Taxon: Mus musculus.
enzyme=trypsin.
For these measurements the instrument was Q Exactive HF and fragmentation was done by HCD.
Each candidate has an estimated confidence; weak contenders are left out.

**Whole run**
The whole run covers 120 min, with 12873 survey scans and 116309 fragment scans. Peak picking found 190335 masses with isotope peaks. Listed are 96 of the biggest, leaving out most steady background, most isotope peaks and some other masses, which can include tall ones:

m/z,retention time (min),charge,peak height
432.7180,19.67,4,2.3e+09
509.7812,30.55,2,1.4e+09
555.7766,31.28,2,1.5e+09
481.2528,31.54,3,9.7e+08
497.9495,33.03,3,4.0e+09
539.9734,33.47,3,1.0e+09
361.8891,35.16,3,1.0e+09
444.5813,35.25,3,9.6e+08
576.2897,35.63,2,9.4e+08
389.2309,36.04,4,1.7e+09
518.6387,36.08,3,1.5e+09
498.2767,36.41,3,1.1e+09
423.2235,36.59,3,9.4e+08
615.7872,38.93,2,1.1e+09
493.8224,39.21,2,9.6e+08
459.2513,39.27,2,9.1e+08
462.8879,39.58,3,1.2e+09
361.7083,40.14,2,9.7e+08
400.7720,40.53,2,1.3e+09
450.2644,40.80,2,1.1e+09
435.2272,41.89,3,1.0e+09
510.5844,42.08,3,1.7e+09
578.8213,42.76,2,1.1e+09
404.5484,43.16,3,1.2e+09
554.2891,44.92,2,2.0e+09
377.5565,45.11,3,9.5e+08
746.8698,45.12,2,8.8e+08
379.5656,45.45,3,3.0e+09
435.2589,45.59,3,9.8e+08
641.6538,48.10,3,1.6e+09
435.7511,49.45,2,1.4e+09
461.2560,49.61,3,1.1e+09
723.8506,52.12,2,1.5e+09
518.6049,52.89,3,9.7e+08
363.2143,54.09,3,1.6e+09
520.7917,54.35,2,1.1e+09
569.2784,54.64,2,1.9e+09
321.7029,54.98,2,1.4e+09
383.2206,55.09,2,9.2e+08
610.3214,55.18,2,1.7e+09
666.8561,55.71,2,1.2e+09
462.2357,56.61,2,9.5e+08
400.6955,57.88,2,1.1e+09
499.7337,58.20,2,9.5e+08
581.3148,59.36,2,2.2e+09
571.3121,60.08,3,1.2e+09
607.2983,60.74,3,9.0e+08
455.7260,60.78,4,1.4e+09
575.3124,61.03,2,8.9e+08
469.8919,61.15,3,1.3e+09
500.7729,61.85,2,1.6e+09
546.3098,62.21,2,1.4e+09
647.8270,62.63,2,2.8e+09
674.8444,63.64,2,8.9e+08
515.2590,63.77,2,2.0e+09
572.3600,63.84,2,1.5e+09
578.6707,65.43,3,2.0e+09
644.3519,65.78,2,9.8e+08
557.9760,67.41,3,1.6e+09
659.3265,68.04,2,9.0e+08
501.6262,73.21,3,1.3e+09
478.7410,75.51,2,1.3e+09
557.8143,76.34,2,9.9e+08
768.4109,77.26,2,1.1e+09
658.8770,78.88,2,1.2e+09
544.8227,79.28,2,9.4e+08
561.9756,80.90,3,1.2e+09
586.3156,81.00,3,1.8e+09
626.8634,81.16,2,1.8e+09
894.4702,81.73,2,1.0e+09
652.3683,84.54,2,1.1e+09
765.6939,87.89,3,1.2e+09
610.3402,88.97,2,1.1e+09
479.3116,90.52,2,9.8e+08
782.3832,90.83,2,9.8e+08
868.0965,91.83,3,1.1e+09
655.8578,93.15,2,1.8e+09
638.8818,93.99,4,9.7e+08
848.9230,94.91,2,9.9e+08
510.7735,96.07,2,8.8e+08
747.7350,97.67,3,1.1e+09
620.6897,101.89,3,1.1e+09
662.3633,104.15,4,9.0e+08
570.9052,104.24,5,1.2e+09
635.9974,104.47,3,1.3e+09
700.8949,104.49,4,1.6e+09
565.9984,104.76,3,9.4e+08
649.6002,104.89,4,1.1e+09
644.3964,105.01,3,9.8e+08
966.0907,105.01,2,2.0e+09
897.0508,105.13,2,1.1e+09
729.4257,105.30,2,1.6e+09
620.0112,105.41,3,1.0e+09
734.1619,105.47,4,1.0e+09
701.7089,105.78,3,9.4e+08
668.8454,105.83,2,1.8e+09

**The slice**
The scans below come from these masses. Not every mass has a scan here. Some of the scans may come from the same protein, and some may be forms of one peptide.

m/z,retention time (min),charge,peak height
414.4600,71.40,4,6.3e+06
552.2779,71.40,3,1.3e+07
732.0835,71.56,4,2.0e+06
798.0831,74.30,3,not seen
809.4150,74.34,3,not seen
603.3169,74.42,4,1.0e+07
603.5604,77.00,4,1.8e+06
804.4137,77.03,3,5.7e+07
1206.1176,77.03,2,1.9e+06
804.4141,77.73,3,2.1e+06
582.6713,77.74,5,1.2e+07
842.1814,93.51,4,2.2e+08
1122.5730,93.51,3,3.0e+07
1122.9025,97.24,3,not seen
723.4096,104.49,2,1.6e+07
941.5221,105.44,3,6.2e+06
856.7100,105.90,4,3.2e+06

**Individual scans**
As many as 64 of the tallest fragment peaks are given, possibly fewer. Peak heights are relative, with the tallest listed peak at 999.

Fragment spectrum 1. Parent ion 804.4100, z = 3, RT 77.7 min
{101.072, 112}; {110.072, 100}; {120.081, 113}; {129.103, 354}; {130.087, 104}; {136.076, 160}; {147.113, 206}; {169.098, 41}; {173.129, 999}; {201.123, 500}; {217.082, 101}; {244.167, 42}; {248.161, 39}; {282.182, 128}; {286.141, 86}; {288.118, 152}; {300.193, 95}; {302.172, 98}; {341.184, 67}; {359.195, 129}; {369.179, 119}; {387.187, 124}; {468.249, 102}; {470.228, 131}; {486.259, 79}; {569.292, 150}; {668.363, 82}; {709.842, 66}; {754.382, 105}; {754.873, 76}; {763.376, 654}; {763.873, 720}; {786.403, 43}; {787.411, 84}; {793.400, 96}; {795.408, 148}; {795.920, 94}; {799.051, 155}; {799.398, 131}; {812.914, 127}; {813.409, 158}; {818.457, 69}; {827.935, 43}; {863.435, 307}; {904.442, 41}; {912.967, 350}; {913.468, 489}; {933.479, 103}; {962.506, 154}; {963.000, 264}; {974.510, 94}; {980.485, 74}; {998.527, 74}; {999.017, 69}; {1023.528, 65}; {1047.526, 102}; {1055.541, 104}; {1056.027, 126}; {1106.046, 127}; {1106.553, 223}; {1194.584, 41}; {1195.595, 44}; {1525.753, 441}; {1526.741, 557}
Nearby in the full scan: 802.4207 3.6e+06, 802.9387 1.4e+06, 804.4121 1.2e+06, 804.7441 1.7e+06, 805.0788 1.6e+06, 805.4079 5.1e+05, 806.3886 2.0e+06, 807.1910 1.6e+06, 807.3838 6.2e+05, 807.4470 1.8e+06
Likeliest peptide: TVTN[Deamidated]AVVTVPAYFNDSQRQATK - 0.95
Identified fragments:
147.113 → y1 +K
248.161 → y2 +T
818.457 → y7
933.479 → y8 +D
1047.526 → y9 +N
1194.584 → y10 +F
1525.753 → y13 +PAY
763.376 → y13²⁺
812.914 → y14²⁺ +V
863.435 → y15²⁺ +T
912.967 → y16²⁺ +V
962.506 → y17²⁺ +V
1055.541 → y19²⁺ +N[Deamidated]A
1106.046 → y20²⁺ +T
201.123 → b2 +TV
302.172 → b3 +T
787.411 → b8
129.103 → y1-H2O
130.087 → y1-NH3
754.382 → y13-H2O²⁺
754.873 → y13-NH3²⁺
904.442 → y16-NH3²⁺
470.228 → b5-H2O
569.292 → b6-H2O
668.363 → b7-H2O
173.129 → a2
169.098 → PA internal
217.082 → TN[Deamidated] internal
282.182 → VVT-H2O internal
286.141 → N[Deamidated]AV internal
288.118 → TN[Deamidated]A internal
300.193 → VVT internal
387.187 → VTN[Deamidated]A internal
101.072 → Imm-Q
120.081 → Imm-F
136.076 → Imm-Y
763.873 → y13²⁺+i
813.409 → y14²⁺+i
913.468 → y16²⁺+i
963.000 → y17²⁺+i
1106.553 → y20²⁺+i
1195.595 → y10+i

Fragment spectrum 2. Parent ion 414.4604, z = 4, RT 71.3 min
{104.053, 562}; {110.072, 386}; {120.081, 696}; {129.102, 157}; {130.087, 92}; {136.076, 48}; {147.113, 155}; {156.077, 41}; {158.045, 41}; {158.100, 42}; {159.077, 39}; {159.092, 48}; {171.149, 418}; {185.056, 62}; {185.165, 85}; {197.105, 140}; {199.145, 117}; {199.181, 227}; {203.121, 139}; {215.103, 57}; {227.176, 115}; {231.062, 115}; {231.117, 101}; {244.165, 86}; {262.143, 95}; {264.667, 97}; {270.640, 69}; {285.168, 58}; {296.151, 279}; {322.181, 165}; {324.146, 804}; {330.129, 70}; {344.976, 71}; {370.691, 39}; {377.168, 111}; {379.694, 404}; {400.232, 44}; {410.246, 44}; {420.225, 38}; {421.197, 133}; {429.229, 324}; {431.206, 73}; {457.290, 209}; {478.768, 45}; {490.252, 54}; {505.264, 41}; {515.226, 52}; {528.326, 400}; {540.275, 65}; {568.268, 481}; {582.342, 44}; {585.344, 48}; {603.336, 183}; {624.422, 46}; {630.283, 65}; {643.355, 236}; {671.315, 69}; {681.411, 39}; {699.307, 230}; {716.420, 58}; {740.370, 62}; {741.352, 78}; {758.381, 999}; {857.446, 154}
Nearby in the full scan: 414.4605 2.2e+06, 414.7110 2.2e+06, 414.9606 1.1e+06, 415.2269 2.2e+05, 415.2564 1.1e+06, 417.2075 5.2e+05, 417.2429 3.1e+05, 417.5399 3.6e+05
Likeliest peptide: HWPFMVVN[Deamidated]DAGRPK - 0.99
Identified fragments:
147.113 → y1 +K
244.165 → y2 +P
457.290 → y4 +GR
528.326 → y5 +A
264.667 → y5²⁺
643.355 → y6 +D
322.181 → y6²⁺
758.381 → y7 +N[Deamidated]
379.694 → y7²⁺
857.446 → y8 +V
429.229 → y8²⁺
478.768 → y9²⁺ +V
324.146 → b2 +HW
421.197 → b3 +P
568.268 → b4 +F
699.307 → b5 +M
129.102 → y1-H2O
130.087 → y1-NH3
740.370 → y7-H2O
741.352 → y7-NH3
370.691 → y7-H2O²⁺
420.225 → y8-H2O²⁺
296.151 → a2
540.275 → a4
671.315 → a5
171.149 → VV-CO internal
199.145 → VV internal
203.121 → MV-CO internal
215.103 → VN[Deamidated] internal
231.062 → N[Deamidated]D internal
231.117 → MV internal
285.168 → AGR internal
330.129 → VN[Deamidated]D internal
431.206 → WPF internal
104.053 → Imm-M
110.072 → Imm-H
120.081 → Imm-F
159.092 → Imm-W

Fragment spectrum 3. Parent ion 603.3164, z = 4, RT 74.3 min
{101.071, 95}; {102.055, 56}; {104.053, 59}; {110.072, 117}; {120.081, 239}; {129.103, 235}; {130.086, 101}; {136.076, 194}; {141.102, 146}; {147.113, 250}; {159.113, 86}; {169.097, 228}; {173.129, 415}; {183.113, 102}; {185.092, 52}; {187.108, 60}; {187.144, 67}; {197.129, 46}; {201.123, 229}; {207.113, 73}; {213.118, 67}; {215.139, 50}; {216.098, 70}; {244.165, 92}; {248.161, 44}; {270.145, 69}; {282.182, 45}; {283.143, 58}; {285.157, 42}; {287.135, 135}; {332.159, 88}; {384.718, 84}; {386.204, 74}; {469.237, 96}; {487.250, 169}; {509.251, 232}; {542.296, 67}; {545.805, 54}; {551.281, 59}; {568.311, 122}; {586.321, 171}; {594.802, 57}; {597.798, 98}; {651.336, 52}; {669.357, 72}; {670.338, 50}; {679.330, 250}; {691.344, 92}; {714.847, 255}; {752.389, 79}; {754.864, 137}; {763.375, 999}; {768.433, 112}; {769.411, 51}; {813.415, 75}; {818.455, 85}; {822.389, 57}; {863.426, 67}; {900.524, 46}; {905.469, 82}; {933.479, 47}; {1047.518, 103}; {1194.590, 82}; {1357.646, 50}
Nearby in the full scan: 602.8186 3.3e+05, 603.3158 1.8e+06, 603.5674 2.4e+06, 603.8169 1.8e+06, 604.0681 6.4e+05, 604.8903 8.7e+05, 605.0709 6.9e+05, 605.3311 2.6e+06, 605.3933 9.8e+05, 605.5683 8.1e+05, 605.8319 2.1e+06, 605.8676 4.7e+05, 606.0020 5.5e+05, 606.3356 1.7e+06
Relative to scan 1, the neutral mass is about 0.97 Da lighter. The peaks in common include scan 1's y1, y2, y7, y8, y9, y10, y13²⁺ and y15²⁺.
Likeliest peptide: TVTNAVVTVPAYFNDSQRQATK - 0.99
Identified fragments:
147.113 → y1 +K
248.161 → y2 +T
818.455 → y7
933.479 → y8 +D
1047.518 → y9 +N
1194.590 → y10 +F
597.798 → y10²⁺
1357.646 → y11 +Y
679.330 → y11²⁺
714.847 → y12²⁺ +A
763.375 → y13²⁺ +P
509.251 → y13³⁺
863.426 → y15²⁺ +TV
201.123 → b2 +TV
487.250 → b5 +TNA
586.321 → b6 +V
129.103 → y1-H2O
130.086 → y1-NH3
754.864 → y13-NH3²⁺
183.113 → b2-H2O
469.237 → b5-H2O
568.311 → b6-H2O
768.433 → b8-H2O
769.411 → b8-NH3
173.129 → a2
141.102 → PA-CO internal
169.097 → PA internal
197.129 → VP internal
216.098 → TN internal
285.157 → NAV internal
287.135 → TNA internal
332.159 → PAY internal
386.204 → VTNA internal
101.071 → Imm-Q
120.081 → Imm-F
136.076 → Imm-Y

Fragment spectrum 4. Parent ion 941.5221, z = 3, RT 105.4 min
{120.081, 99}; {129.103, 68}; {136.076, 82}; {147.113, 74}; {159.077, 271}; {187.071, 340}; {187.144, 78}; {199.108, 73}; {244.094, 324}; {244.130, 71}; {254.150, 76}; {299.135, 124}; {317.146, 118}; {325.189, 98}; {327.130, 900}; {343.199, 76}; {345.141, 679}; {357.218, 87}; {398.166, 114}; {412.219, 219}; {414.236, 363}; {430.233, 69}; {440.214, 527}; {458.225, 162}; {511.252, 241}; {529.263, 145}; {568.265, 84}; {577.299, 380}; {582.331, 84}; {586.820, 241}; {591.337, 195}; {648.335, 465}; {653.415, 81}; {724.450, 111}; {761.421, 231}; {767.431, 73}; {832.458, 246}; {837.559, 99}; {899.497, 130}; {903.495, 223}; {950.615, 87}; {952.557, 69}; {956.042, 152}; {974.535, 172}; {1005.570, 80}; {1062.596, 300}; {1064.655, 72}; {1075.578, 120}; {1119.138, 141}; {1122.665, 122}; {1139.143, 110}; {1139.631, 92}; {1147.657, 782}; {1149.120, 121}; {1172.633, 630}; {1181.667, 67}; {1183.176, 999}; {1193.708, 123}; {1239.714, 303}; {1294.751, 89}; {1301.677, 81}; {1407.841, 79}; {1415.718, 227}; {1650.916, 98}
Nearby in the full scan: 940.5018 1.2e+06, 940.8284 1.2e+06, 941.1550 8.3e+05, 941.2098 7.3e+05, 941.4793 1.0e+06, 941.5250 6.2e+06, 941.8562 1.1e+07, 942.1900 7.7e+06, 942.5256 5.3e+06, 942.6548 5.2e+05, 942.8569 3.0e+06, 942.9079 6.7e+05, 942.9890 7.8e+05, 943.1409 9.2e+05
Likeliest peptide: DAGTIAGLNVLRIINEPTAAAIAYGLD[Dehydrated]K - 0.90
Identified fragments:
147.113 → y1 +K
244.130 → y2 +D[Dehydrated]
414.236 → y4 +GL
577.299 → y5 +Y
648.335 → y6 +A
761.421 → y7 +I
832.458 → y8 +A
903.495 → y9 +A
974.535 → y10 +A
1075.578 → y11 +T
1172.633 → y12 +P
586.820 → y12²⁺
1301.677 → y13 +E
1415.718 → y14 +N
899.497 → y17²⁺ +RII
956.042 → y18²⁺ +L
1005.570 → y19²⁺ +V
1062.596 → y20²⁺ +N
1119.138 → y21²⁺ +L
1147.657 → y22²⁺ +G
1183.176 → y23²⁺ +A
1239.714 → y24²⁺ +I
187.071 → b2 +DA
244.094 → b3 +G
345.141 → b4 +T
458.225 → b5 +I
529.263 → b6 +A
1181.667 → b12
591.337 → b12²⁺
1294.751 → b13 +I
1407.841 → b14 +I
1650.916 → b16 +NE
129.103 → y1-H2O
199.108 → y4-NH3²⁺
1139.143 → y22-NH3²⁺
327.130 → b4-H2O
440.214 → b5-H2O
511.252 → b6-H2O
582.331 → b12-H2O²⁺
159.077 → a2
317.146 → a4
430.233 → a5
343.199 → AGTI internal
412.219 → PTAAA internal
136.076 → Imm-Y

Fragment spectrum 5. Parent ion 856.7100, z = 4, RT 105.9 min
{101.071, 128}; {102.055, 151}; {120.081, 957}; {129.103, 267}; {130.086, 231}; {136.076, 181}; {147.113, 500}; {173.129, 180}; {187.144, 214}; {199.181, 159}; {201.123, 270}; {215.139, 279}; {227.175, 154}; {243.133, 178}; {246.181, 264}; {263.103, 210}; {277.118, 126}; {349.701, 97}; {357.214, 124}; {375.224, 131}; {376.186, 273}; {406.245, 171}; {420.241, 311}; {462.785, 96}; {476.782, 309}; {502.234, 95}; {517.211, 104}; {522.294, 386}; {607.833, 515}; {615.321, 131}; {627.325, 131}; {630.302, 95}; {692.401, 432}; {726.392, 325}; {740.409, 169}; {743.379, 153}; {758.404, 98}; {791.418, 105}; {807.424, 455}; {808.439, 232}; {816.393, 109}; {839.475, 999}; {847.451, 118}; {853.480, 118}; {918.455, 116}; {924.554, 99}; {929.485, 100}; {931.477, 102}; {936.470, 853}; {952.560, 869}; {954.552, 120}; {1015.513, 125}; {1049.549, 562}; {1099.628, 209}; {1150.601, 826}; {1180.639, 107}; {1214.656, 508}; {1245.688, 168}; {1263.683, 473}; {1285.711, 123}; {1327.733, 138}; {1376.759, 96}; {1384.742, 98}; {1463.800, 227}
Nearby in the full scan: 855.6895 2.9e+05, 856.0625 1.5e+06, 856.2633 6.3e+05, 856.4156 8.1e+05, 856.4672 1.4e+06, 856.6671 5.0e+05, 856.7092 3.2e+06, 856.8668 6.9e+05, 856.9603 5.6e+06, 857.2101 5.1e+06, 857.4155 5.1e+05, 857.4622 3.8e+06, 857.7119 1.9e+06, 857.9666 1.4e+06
Likeliest peptide: VGAERNVLIFDLGGGTFDVSILTIEDGIFEVK - 0.99
Identified fragments:
147.113 → y1 +K
246.181 → y2 +V
375.224 → y3 +E
522.294 → y4 +F
692.401 → y6 +GI
807.424 → y7 +D
936.470 → y8 +E
1049.549 → y9 +I
1150.601 → y10 +T
1263.683 → y11 +L
1376.759 → y12 +I
1463.800 → y13 +S
627.325 → b6
726.392 → b7 +V
839.475 → b8 +L
420.241 → b8²⁺
952.560 → b9 +I
476.782 → b9²⁺
1099.628 → b10 +F
1214.656 → b11 +D
607.833 → b11²⁺
1327.733 → b12 +L
931.477 → b18²⁺
130.086 → y1-NH3
357.214 → y3-H2O
918.455 → y8-H2O
1245.688 → y11-H2O
791.418 → b16-H2O²⁺
1015.513 → b20-H2O²⁺
129.103 → a2
173.129 → SI-CO internal
187.144 → LT-CO internal
199.181 → LI-CO internal
201.123 → SI internal
215.139 → LT internal
227.175 → LI internal
243.133 → IE internal
263.103 → FD internal
277.118 → FE internal
376.186 → IFD internal
102.055 → Imm-E
120.081 → Imm-F

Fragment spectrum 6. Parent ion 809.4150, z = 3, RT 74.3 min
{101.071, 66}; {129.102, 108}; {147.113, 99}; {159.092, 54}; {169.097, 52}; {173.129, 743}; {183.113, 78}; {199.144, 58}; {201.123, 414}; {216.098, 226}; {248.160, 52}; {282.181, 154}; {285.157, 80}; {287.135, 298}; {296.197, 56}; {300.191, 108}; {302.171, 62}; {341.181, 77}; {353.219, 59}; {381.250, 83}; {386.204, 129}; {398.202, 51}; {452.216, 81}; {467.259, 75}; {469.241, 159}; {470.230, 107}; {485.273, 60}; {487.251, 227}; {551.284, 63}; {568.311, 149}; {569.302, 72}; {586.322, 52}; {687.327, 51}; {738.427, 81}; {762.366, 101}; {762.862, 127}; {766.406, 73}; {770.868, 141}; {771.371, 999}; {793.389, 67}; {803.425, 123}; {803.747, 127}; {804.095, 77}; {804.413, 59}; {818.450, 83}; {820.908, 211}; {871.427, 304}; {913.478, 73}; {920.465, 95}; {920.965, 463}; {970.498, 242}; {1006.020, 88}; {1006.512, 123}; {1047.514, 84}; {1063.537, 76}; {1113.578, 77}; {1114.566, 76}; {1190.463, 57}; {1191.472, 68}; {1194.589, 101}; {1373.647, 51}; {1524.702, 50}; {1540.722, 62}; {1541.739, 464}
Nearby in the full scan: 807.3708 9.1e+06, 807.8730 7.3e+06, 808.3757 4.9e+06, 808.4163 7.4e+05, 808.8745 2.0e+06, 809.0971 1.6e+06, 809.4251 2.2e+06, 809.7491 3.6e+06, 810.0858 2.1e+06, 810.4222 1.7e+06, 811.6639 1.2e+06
Likeliest peptide: no confident match

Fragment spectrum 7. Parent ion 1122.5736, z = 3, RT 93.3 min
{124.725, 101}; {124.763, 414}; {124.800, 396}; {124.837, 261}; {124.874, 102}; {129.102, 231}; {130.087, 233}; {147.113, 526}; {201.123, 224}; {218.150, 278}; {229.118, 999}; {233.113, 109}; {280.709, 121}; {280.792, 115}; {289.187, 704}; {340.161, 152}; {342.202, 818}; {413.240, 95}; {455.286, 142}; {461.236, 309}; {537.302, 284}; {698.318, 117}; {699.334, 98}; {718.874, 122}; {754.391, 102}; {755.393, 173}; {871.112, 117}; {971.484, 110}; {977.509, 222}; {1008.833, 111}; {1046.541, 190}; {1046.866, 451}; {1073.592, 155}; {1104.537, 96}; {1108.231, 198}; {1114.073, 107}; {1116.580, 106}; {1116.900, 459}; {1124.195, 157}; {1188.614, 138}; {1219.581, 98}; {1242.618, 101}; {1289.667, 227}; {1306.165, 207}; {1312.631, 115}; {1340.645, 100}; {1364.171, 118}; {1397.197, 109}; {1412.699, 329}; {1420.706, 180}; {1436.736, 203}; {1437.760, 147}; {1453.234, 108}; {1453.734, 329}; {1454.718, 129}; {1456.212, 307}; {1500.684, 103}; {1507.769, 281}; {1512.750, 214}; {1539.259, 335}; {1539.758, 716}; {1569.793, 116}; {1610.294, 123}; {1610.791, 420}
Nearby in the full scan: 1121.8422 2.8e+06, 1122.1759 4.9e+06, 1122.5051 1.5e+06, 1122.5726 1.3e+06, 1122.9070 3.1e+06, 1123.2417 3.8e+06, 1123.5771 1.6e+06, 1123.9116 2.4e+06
Likeliest peptide: VEIIANDQGNRTTPSYVAFTDTERLIGDAAK - 0.99
Identified fragments:
147.113 → y1 +K
218.150 → y2 +A
289.187 → y3 +A
461.236 → y5 +GD
1073.592 → y10
537.302 → y10²⁺
1188.614 → y11 +D
1289.667 → y12 +T
1436.736 → y13 +F
718.874 → y13²⁺
1507.769 → y14 +A
754.391 → y14²⁺
977.509 → y18²⁺
1306.165 → y24²⁺
1420.706 → y26²⁺ +ND
1456.212 → y27²⁺ +A
1512.750 → y28²⁺ +I
1008.833 → y28³⁺
229.118 → b2 +VE
342.202 → b3 +I
455.286 → b4 +I
755.393 → b7 +AND
1412.699 → b13
1453.234 → b26²⁺
1539.259 → b28²⁺ +GD
1610.294 → b30²⁺ +AA
129.102 → y1-H2O
130.087 → y1-NH3
201.123 → a2
1116.900 → p-NH3³⁺
1453.734 → b26²⁺+i
1539.758 → b28²⁺+i
1610.791 → b30²⁺+i

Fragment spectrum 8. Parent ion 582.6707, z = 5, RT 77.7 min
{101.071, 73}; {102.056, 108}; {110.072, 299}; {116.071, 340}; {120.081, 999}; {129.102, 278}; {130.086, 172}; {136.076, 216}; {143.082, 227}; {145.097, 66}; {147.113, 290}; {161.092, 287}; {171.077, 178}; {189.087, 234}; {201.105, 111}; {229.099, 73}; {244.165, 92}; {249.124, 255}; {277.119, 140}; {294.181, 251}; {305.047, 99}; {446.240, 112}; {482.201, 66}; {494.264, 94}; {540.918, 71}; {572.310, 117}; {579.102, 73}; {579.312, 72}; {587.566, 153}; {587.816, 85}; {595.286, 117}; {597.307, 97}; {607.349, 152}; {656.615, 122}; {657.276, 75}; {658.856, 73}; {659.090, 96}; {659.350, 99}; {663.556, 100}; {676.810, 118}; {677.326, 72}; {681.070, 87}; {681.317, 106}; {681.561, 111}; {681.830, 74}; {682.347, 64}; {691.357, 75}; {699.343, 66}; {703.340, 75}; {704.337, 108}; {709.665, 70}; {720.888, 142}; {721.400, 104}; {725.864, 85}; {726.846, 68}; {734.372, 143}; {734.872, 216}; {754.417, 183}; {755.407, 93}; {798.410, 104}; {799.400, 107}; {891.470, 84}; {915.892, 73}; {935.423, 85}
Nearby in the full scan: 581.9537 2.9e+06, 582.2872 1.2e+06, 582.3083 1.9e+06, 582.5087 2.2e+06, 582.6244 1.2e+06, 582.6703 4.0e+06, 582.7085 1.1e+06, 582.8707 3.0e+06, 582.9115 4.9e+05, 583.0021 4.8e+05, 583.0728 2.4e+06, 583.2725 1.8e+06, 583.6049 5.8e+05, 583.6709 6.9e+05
Likeliest peptide: STAGDTHLGGEDFDNRMVN[Deamidated]HFIAEFK - 0.40; else STAGDTHLGGEDFDN[Deamidated]RMVNHFIAEFK - 0.35
The fragments leave the site open.
Identified fragments, assuming the first:
147.113 → y1 +K
294.181 → y2 +F
494.264 → y4 +AE
607.349 → y5 +I
754.417 → y6 +F
891.470 → y7 +H
446.240 → y7²⁺
709.665 → y18³⁺
189.087 → b2 +ST
129.102 → y1-H2O
130.086 → y1-NH3
171.077 → b2-H2O
161.092 → a2
102.056 → Imm-E
110.072 → Imm-H
120.081 → Imm-F

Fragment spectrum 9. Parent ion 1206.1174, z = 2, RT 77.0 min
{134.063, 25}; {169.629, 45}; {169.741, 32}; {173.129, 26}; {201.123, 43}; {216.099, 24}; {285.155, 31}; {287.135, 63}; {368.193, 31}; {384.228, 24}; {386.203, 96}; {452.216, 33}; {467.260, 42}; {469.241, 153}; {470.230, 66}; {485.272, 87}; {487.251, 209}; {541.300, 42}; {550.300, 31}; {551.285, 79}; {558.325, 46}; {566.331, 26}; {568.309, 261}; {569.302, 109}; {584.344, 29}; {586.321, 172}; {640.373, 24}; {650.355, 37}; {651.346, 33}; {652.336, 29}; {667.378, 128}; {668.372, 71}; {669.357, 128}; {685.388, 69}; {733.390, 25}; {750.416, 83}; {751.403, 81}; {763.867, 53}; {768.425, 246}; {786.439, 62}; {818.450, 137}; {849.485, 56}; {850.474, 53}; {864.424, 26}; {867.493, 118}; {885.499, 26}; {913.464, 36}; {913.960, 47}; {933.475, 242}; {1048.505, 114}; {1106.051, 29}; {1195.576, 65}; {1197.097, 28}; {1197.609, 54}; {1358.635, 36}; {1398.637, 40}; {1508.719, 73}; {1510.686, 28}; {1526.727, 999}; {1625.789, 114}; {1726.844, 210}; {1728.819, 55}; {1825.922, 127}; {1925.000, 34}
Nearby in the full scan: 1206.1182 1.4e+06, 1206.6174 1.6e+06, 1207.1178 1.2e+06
The same neutral mass as scan 1, at another charge. A modification may sit on another residue here, which would move the fragments between the two sites. Recurring here: scan 1's b2, y7, y8 and y20²⁺.
Likeliest peptide: TVTNAVVTVPAYFN[Deamidated]DSQRQATK - 0.99
Identified fragments:
818.450 → y7
933.475 → y8 +D
1048.505 → y9 +N[Deamidated]
1195.576 → y10 +F
1358.635 → y11 +Y
1526.727 → y13 +PA
763.867 → y13²⁺
1625.789 → y14 +V
1726.844 → y15 +T
1825.922 → y16 +V
913.464 → y16²⁺
1925.000 → y17 +V
1106.051 → y20²⁺ +TNA
201.123 → b2 +TV
487.251 → b5 +TNA
586.321 → b6 +V
685.388 → b7 +V
786.439 → b8 +T
885.499 → b9 +V
1508.719 → y13-H2O
469.241 → b5-H2O
470.230 → b5-NH3
568.309 → b6-H2O
569.302 → b6-NH3
667.378 → b7-H2O
668.372 → b7-NH3
768.425 → b8-H2O
867.493 → b9-H2O
173.129 → a2
558.325 → a6
1197.097 → p-H2O²⁺
1197.609 → p-NH3²⁺
216.099 → TN internal
285.155 → NAV internal
287.135 → TNA internal
384.228 → NAVV internal
386.203 → VTNA internal
913.960 → y16²⁺+i

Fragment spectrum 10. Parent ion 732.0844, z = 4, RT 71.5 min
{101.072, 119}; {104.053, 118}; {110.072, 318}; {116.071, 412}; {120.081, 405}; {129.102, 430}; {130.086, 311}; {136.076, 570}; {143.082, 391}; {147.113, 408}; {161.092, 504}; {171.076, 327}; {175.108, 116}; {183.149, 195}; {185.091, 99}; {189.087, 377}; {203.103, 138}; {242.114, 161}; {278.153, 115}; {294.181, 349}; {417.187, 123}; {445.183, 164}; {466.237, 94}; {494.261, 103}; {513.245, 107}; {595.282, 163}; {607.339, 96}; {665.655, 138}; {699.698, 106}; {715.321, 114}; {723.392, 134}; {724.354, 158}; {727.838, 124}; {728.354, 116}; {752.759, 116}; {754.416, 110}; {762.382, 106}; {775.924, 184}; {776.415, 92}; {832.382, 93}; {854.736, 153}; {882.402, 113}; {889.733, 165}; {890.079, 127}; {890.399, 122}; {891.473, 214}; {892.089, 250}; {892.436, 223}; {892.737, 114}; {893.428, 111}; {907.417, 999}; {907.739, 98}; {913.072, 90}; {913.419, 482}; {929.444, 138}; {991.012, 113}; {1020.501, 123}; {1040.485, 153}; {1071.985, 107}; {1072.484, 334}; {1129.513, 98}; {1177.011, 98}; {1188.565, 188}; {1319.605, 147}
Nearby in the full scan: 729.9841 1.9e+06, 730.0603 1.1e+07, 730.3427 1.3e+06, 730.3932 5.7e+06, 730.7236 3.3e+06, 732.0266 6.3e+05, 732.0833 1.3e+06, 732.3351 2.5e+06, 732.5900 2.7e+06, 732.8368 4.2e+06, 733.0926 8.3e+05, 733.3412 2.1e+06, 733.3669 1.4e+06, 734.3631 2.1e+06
Likeliest peptide: STAGDTHLGGEDFDNRM[Oxidation]VN[Deamidated]HFIAEFK - 0.20; else STAGDTHLGGEDFDN[Deamidated]RM[Oxidation]VNHFIAEFK - 0.15
The fragments leave the site open.
Identified fragments, assuming the first:
147.113 → y1 +K
294.181 → y2 +F
494.261 → y4 +AE
607.339 → y5 +I
754.416 → y6 +F
891.473 → y7 +H
1071.985 → y18²⁺
189.087 → b2 +ST
129.102 → y1-H2O
130.086 → y1-NH3
171.076 → b2-H2O
242.114 → b3-H2O
161.092 → a2
513.245 → N[Deamidated]HFI internal
104.053 → Imm-M
110.072 → Imm-H
120.081 → Imm-F

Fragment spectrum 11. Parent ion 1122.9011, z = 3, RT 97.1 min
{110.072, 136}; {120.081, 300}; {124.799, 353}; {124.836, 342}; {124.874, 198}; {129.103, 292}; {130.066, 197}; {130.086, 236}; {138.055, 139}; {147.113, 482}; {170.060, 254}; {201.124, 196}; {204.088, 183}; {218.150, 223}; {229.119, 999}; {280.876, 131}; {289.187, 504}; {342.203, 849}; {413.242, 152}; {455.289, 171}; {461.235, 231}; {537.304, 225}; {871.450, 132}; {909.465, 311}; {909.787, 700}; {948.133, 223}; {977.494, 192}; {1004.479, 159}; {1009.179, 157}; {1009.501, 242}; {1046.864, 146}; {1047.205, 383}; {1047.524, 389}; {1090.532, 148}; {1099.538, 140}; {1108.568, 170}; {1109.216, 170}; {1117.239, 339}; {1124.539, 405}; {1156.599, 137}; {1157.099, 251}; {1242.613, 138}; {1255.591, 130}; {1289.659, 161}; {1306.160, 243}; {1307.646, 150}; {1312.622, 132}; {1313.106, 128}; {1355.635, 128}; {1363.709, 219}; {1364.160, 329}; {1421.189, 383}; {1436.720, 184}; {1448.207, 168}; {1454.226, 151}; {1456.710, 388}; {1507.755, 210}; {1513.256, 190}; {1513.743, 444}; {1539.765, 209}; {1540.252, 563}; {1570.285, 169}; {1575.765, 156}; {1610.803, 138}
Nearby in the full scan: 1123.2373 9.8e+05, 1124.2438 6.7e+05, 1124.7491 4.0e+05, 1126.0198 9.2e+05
Relative to scan 7, this peptide measures about 0.98 Da heavier. The peaks in common include scan 7's y2, y3, y5, y10²⁺, y12, y13, y14 and y18²⁺. Moved by the same mass, divided by the ion's charge: scan 7's b28²⁺ to 1539.765, b30²⁺ to 1610.803, y26²⁺ to 1421.189, y27²⁺ to 1456.710, y28²⁺ to 1513.256.
Likeliest peptide: VEIIANDQGN[Deamidated]RTTPSYVAFTDTERLIGDAAK - 0.80; else VEIIAN[Deamidated]DQGNRTTPSYVAFTDTERLIGDAAK - 0.15
The fragments leave the site open.
Identified fragments, assuming the first:
147.113 → y1 +K
218.150 → y2 +A
289.187 → y3 +A
461.235 → y5 +GD
537.304 → y10²⁺
1289.659 → y12 +TD
1436.720 → y13 +F
1507.755 → y14 +A
977.494 → y18²⁺
1156.599 → y21²⁺ +RTT
1242.613 → y23²⁺ +GN[Deamidated]
1364.160 → y25²⁺ +DQ
1421.189 → y26²⁺ +N
1456.710 → y27²⁺ +A
1513.256 → y28²⁺ +I
1046.864 → y29³⁺ +I
229.119 → b2 +VE
342.203 → b3 +I
455.289 → b4 +I
1539.765 → b28²⁺
1610.803 → b30²⁺ +AA
129.103 → y1-H2O
130.086 → y1-NH3
1355.635 → y25-NH3²⁺
1448.207 → y27-NH3²⁺
201.124 → a2
1117.239 → p-NH3³⁺
120.081 → Imm-F
1047.205 → y29³⁺+i
1157.099 → y21²⁺+i

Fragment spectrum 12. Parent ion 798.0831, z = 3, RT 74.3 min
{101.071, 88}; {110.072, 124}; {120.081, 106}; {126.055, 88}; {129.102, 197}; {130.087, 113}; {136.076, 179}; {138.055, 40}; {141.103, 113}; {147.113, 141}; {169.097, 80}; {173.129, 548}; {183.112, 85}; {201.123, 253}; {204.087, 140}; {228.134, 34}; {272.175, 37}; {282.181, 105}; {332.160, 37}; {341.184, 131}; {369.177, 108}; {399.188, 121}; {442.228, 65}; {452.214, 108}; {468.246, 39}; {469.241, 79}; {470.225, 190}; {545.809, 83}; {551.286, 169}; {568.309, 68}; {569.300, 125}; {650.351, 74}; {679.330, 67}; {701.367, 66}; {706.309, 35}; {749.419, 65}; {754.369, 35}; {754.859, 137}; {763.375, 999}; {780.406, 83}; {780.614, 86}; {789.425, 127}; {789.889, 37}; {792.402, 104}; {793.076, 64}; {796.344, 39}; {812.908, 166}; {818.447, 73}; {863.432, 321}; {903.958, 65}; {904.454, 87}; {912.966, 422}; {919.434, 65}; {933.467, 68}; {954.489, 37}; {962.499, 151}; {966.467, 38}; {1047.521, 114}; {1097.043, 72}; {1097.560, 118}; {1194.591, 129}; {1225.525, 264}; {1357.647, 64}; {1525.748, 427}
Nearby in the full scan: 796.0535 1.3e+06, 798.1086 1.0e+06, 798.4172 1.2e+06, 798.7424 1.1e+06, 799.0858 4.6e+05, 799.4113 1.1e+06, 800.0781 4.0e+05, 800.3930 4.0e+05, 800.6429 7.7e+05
Compared with scan 3, this peptide measures about 18.01 Da lighter. Shared peaks include scan 3's y7, y8, y9, y10, y11, y11²⁺, y13²⁺ and y15²⁺. Moved by the same mass: scan 3's b5 to 469.241, b6 to 568.309.
Likeliest peptide: TVT[Dehydrated]NAVVTVPAYFNDSQRQATK - 0.75; else T[Dehydrated]VTNAVVTVPAYFNDSQRQATK - 0.05
The fragments leave the site open.
Identified fragments, assuming the first:
147.113 → y1 +K
818.447 → y7
933.467 → y8 +D
1047.521 → y9 +N
1194.591 → y10 +F
1357.647 → y11 +Y
679.330 → y11²⁺
1525.748 → y13 +PA
763.375 → y13²⁺
812.908 → y14²⁺ +V
863.432 → y15²⁺ +T
912.966 → y16²⁺ +V
962.499 → y17²⁺ +V
201.123 → b2 +TV
469.241 → b5 +T[Dehydrated]NA
568.309 → b6 +V
129.102 → y1-H2O
130.087 → y1-NH3
754.369 → y13-H2O²⁺
754.859 → y13-NH3²⁺
903.958 → y16-H2O²⁺
904.454 → y16-NH3²⁺
183.112 → b2-H2O
452.214 → b5-NH3
551.286 → b6-NH3
650.351 → b7-NH3
173.129 → a2
792.402 → p-NH3³⁺
141.103 → PA-CO internal
169.097 → PA internal
332.160 → PAY internal
101.071 → Imm-Q
120.081 → Imm-F
136.076 → Imm-Y

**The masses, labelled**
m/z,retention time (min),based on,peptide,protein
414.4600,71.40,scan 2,HWPFMVVN[Deamidated]DAGRPK,Hspa8
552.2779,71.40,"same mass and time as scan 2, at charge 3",HWPFMVVN[Deamidated]DAGRPK,Hspa8
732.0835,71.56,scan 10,STAGDTHLGGEDFDNRM[Oxidation]VN[Deamidated]HFIAEFK (only a guess),"Hspa8, if the peptide is right"
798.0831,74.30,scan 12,TVT[Dehydrated]NAVVTVPAYFNDSQRQATK (uncertain),"Hspa8, if the peptide is right"
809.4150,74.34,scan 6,not assigned,-
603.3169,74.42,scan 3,TVTNAVVTVPAYFNDSQRQATK,Hspa8
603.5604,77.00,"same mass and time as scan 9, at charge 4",TVTNAVVTVPAYFN[Deamidated]DSQRQATK,Hspa8
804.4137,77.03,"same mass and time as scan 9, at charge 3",TVTNAVVTVPAYFN[Deamidated]DSQRQATK,Hspa8
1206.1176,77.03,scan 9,TVTNAVVTVPAYFN[Deamidated]DSQRQATK,Hspa8
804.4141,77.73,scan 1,TVTN[Deamidated]AVVTVPAYFNDSQRQATK,Hspa8
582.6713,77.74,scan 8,STAGDTHLGGEDFDNRMVN[Deamidated]HFIAEFK (only a guess),"Hspa8, if the peptide is right"
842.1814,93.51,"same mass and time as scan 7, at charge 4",VEIIANDQGNRTTPSYVAFTDTERLIGDAAK,Hspa8 (or a close relative)
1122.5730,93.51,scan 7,VEIIANDQGNRTTPSYVAFTDTERLIGDAAK,Hspa8 (or a close relative)
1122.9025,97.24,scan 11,VEIIANDQGN[Deamidated]RTTPSYVAFTDTERLIGDAAK (site uncertain),Hspa8 (or a close relative)
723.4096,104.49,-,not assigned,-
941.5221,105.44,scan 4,DAGTIAGLNVLRIINEPTAAAIAYGLD[Dehydrated]K,Hspa8
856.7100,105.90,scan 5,VGAERNVLIFDLGGGTFDVSILTIEDGIFEVK,Hspa8

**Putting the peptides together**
- Scans 1, 2, 3, 4, 5, 7, 9 and 11: 5 peptides of Heat shock cognate 71 kDa protein (Hspa8, P63017). These scans cover residues 26-56, 89-102, 138-187 and 189-220 of its 646 residues. 1 of the peptides could also come from a close relative. Scans 8, 10 and 12 may belong here too.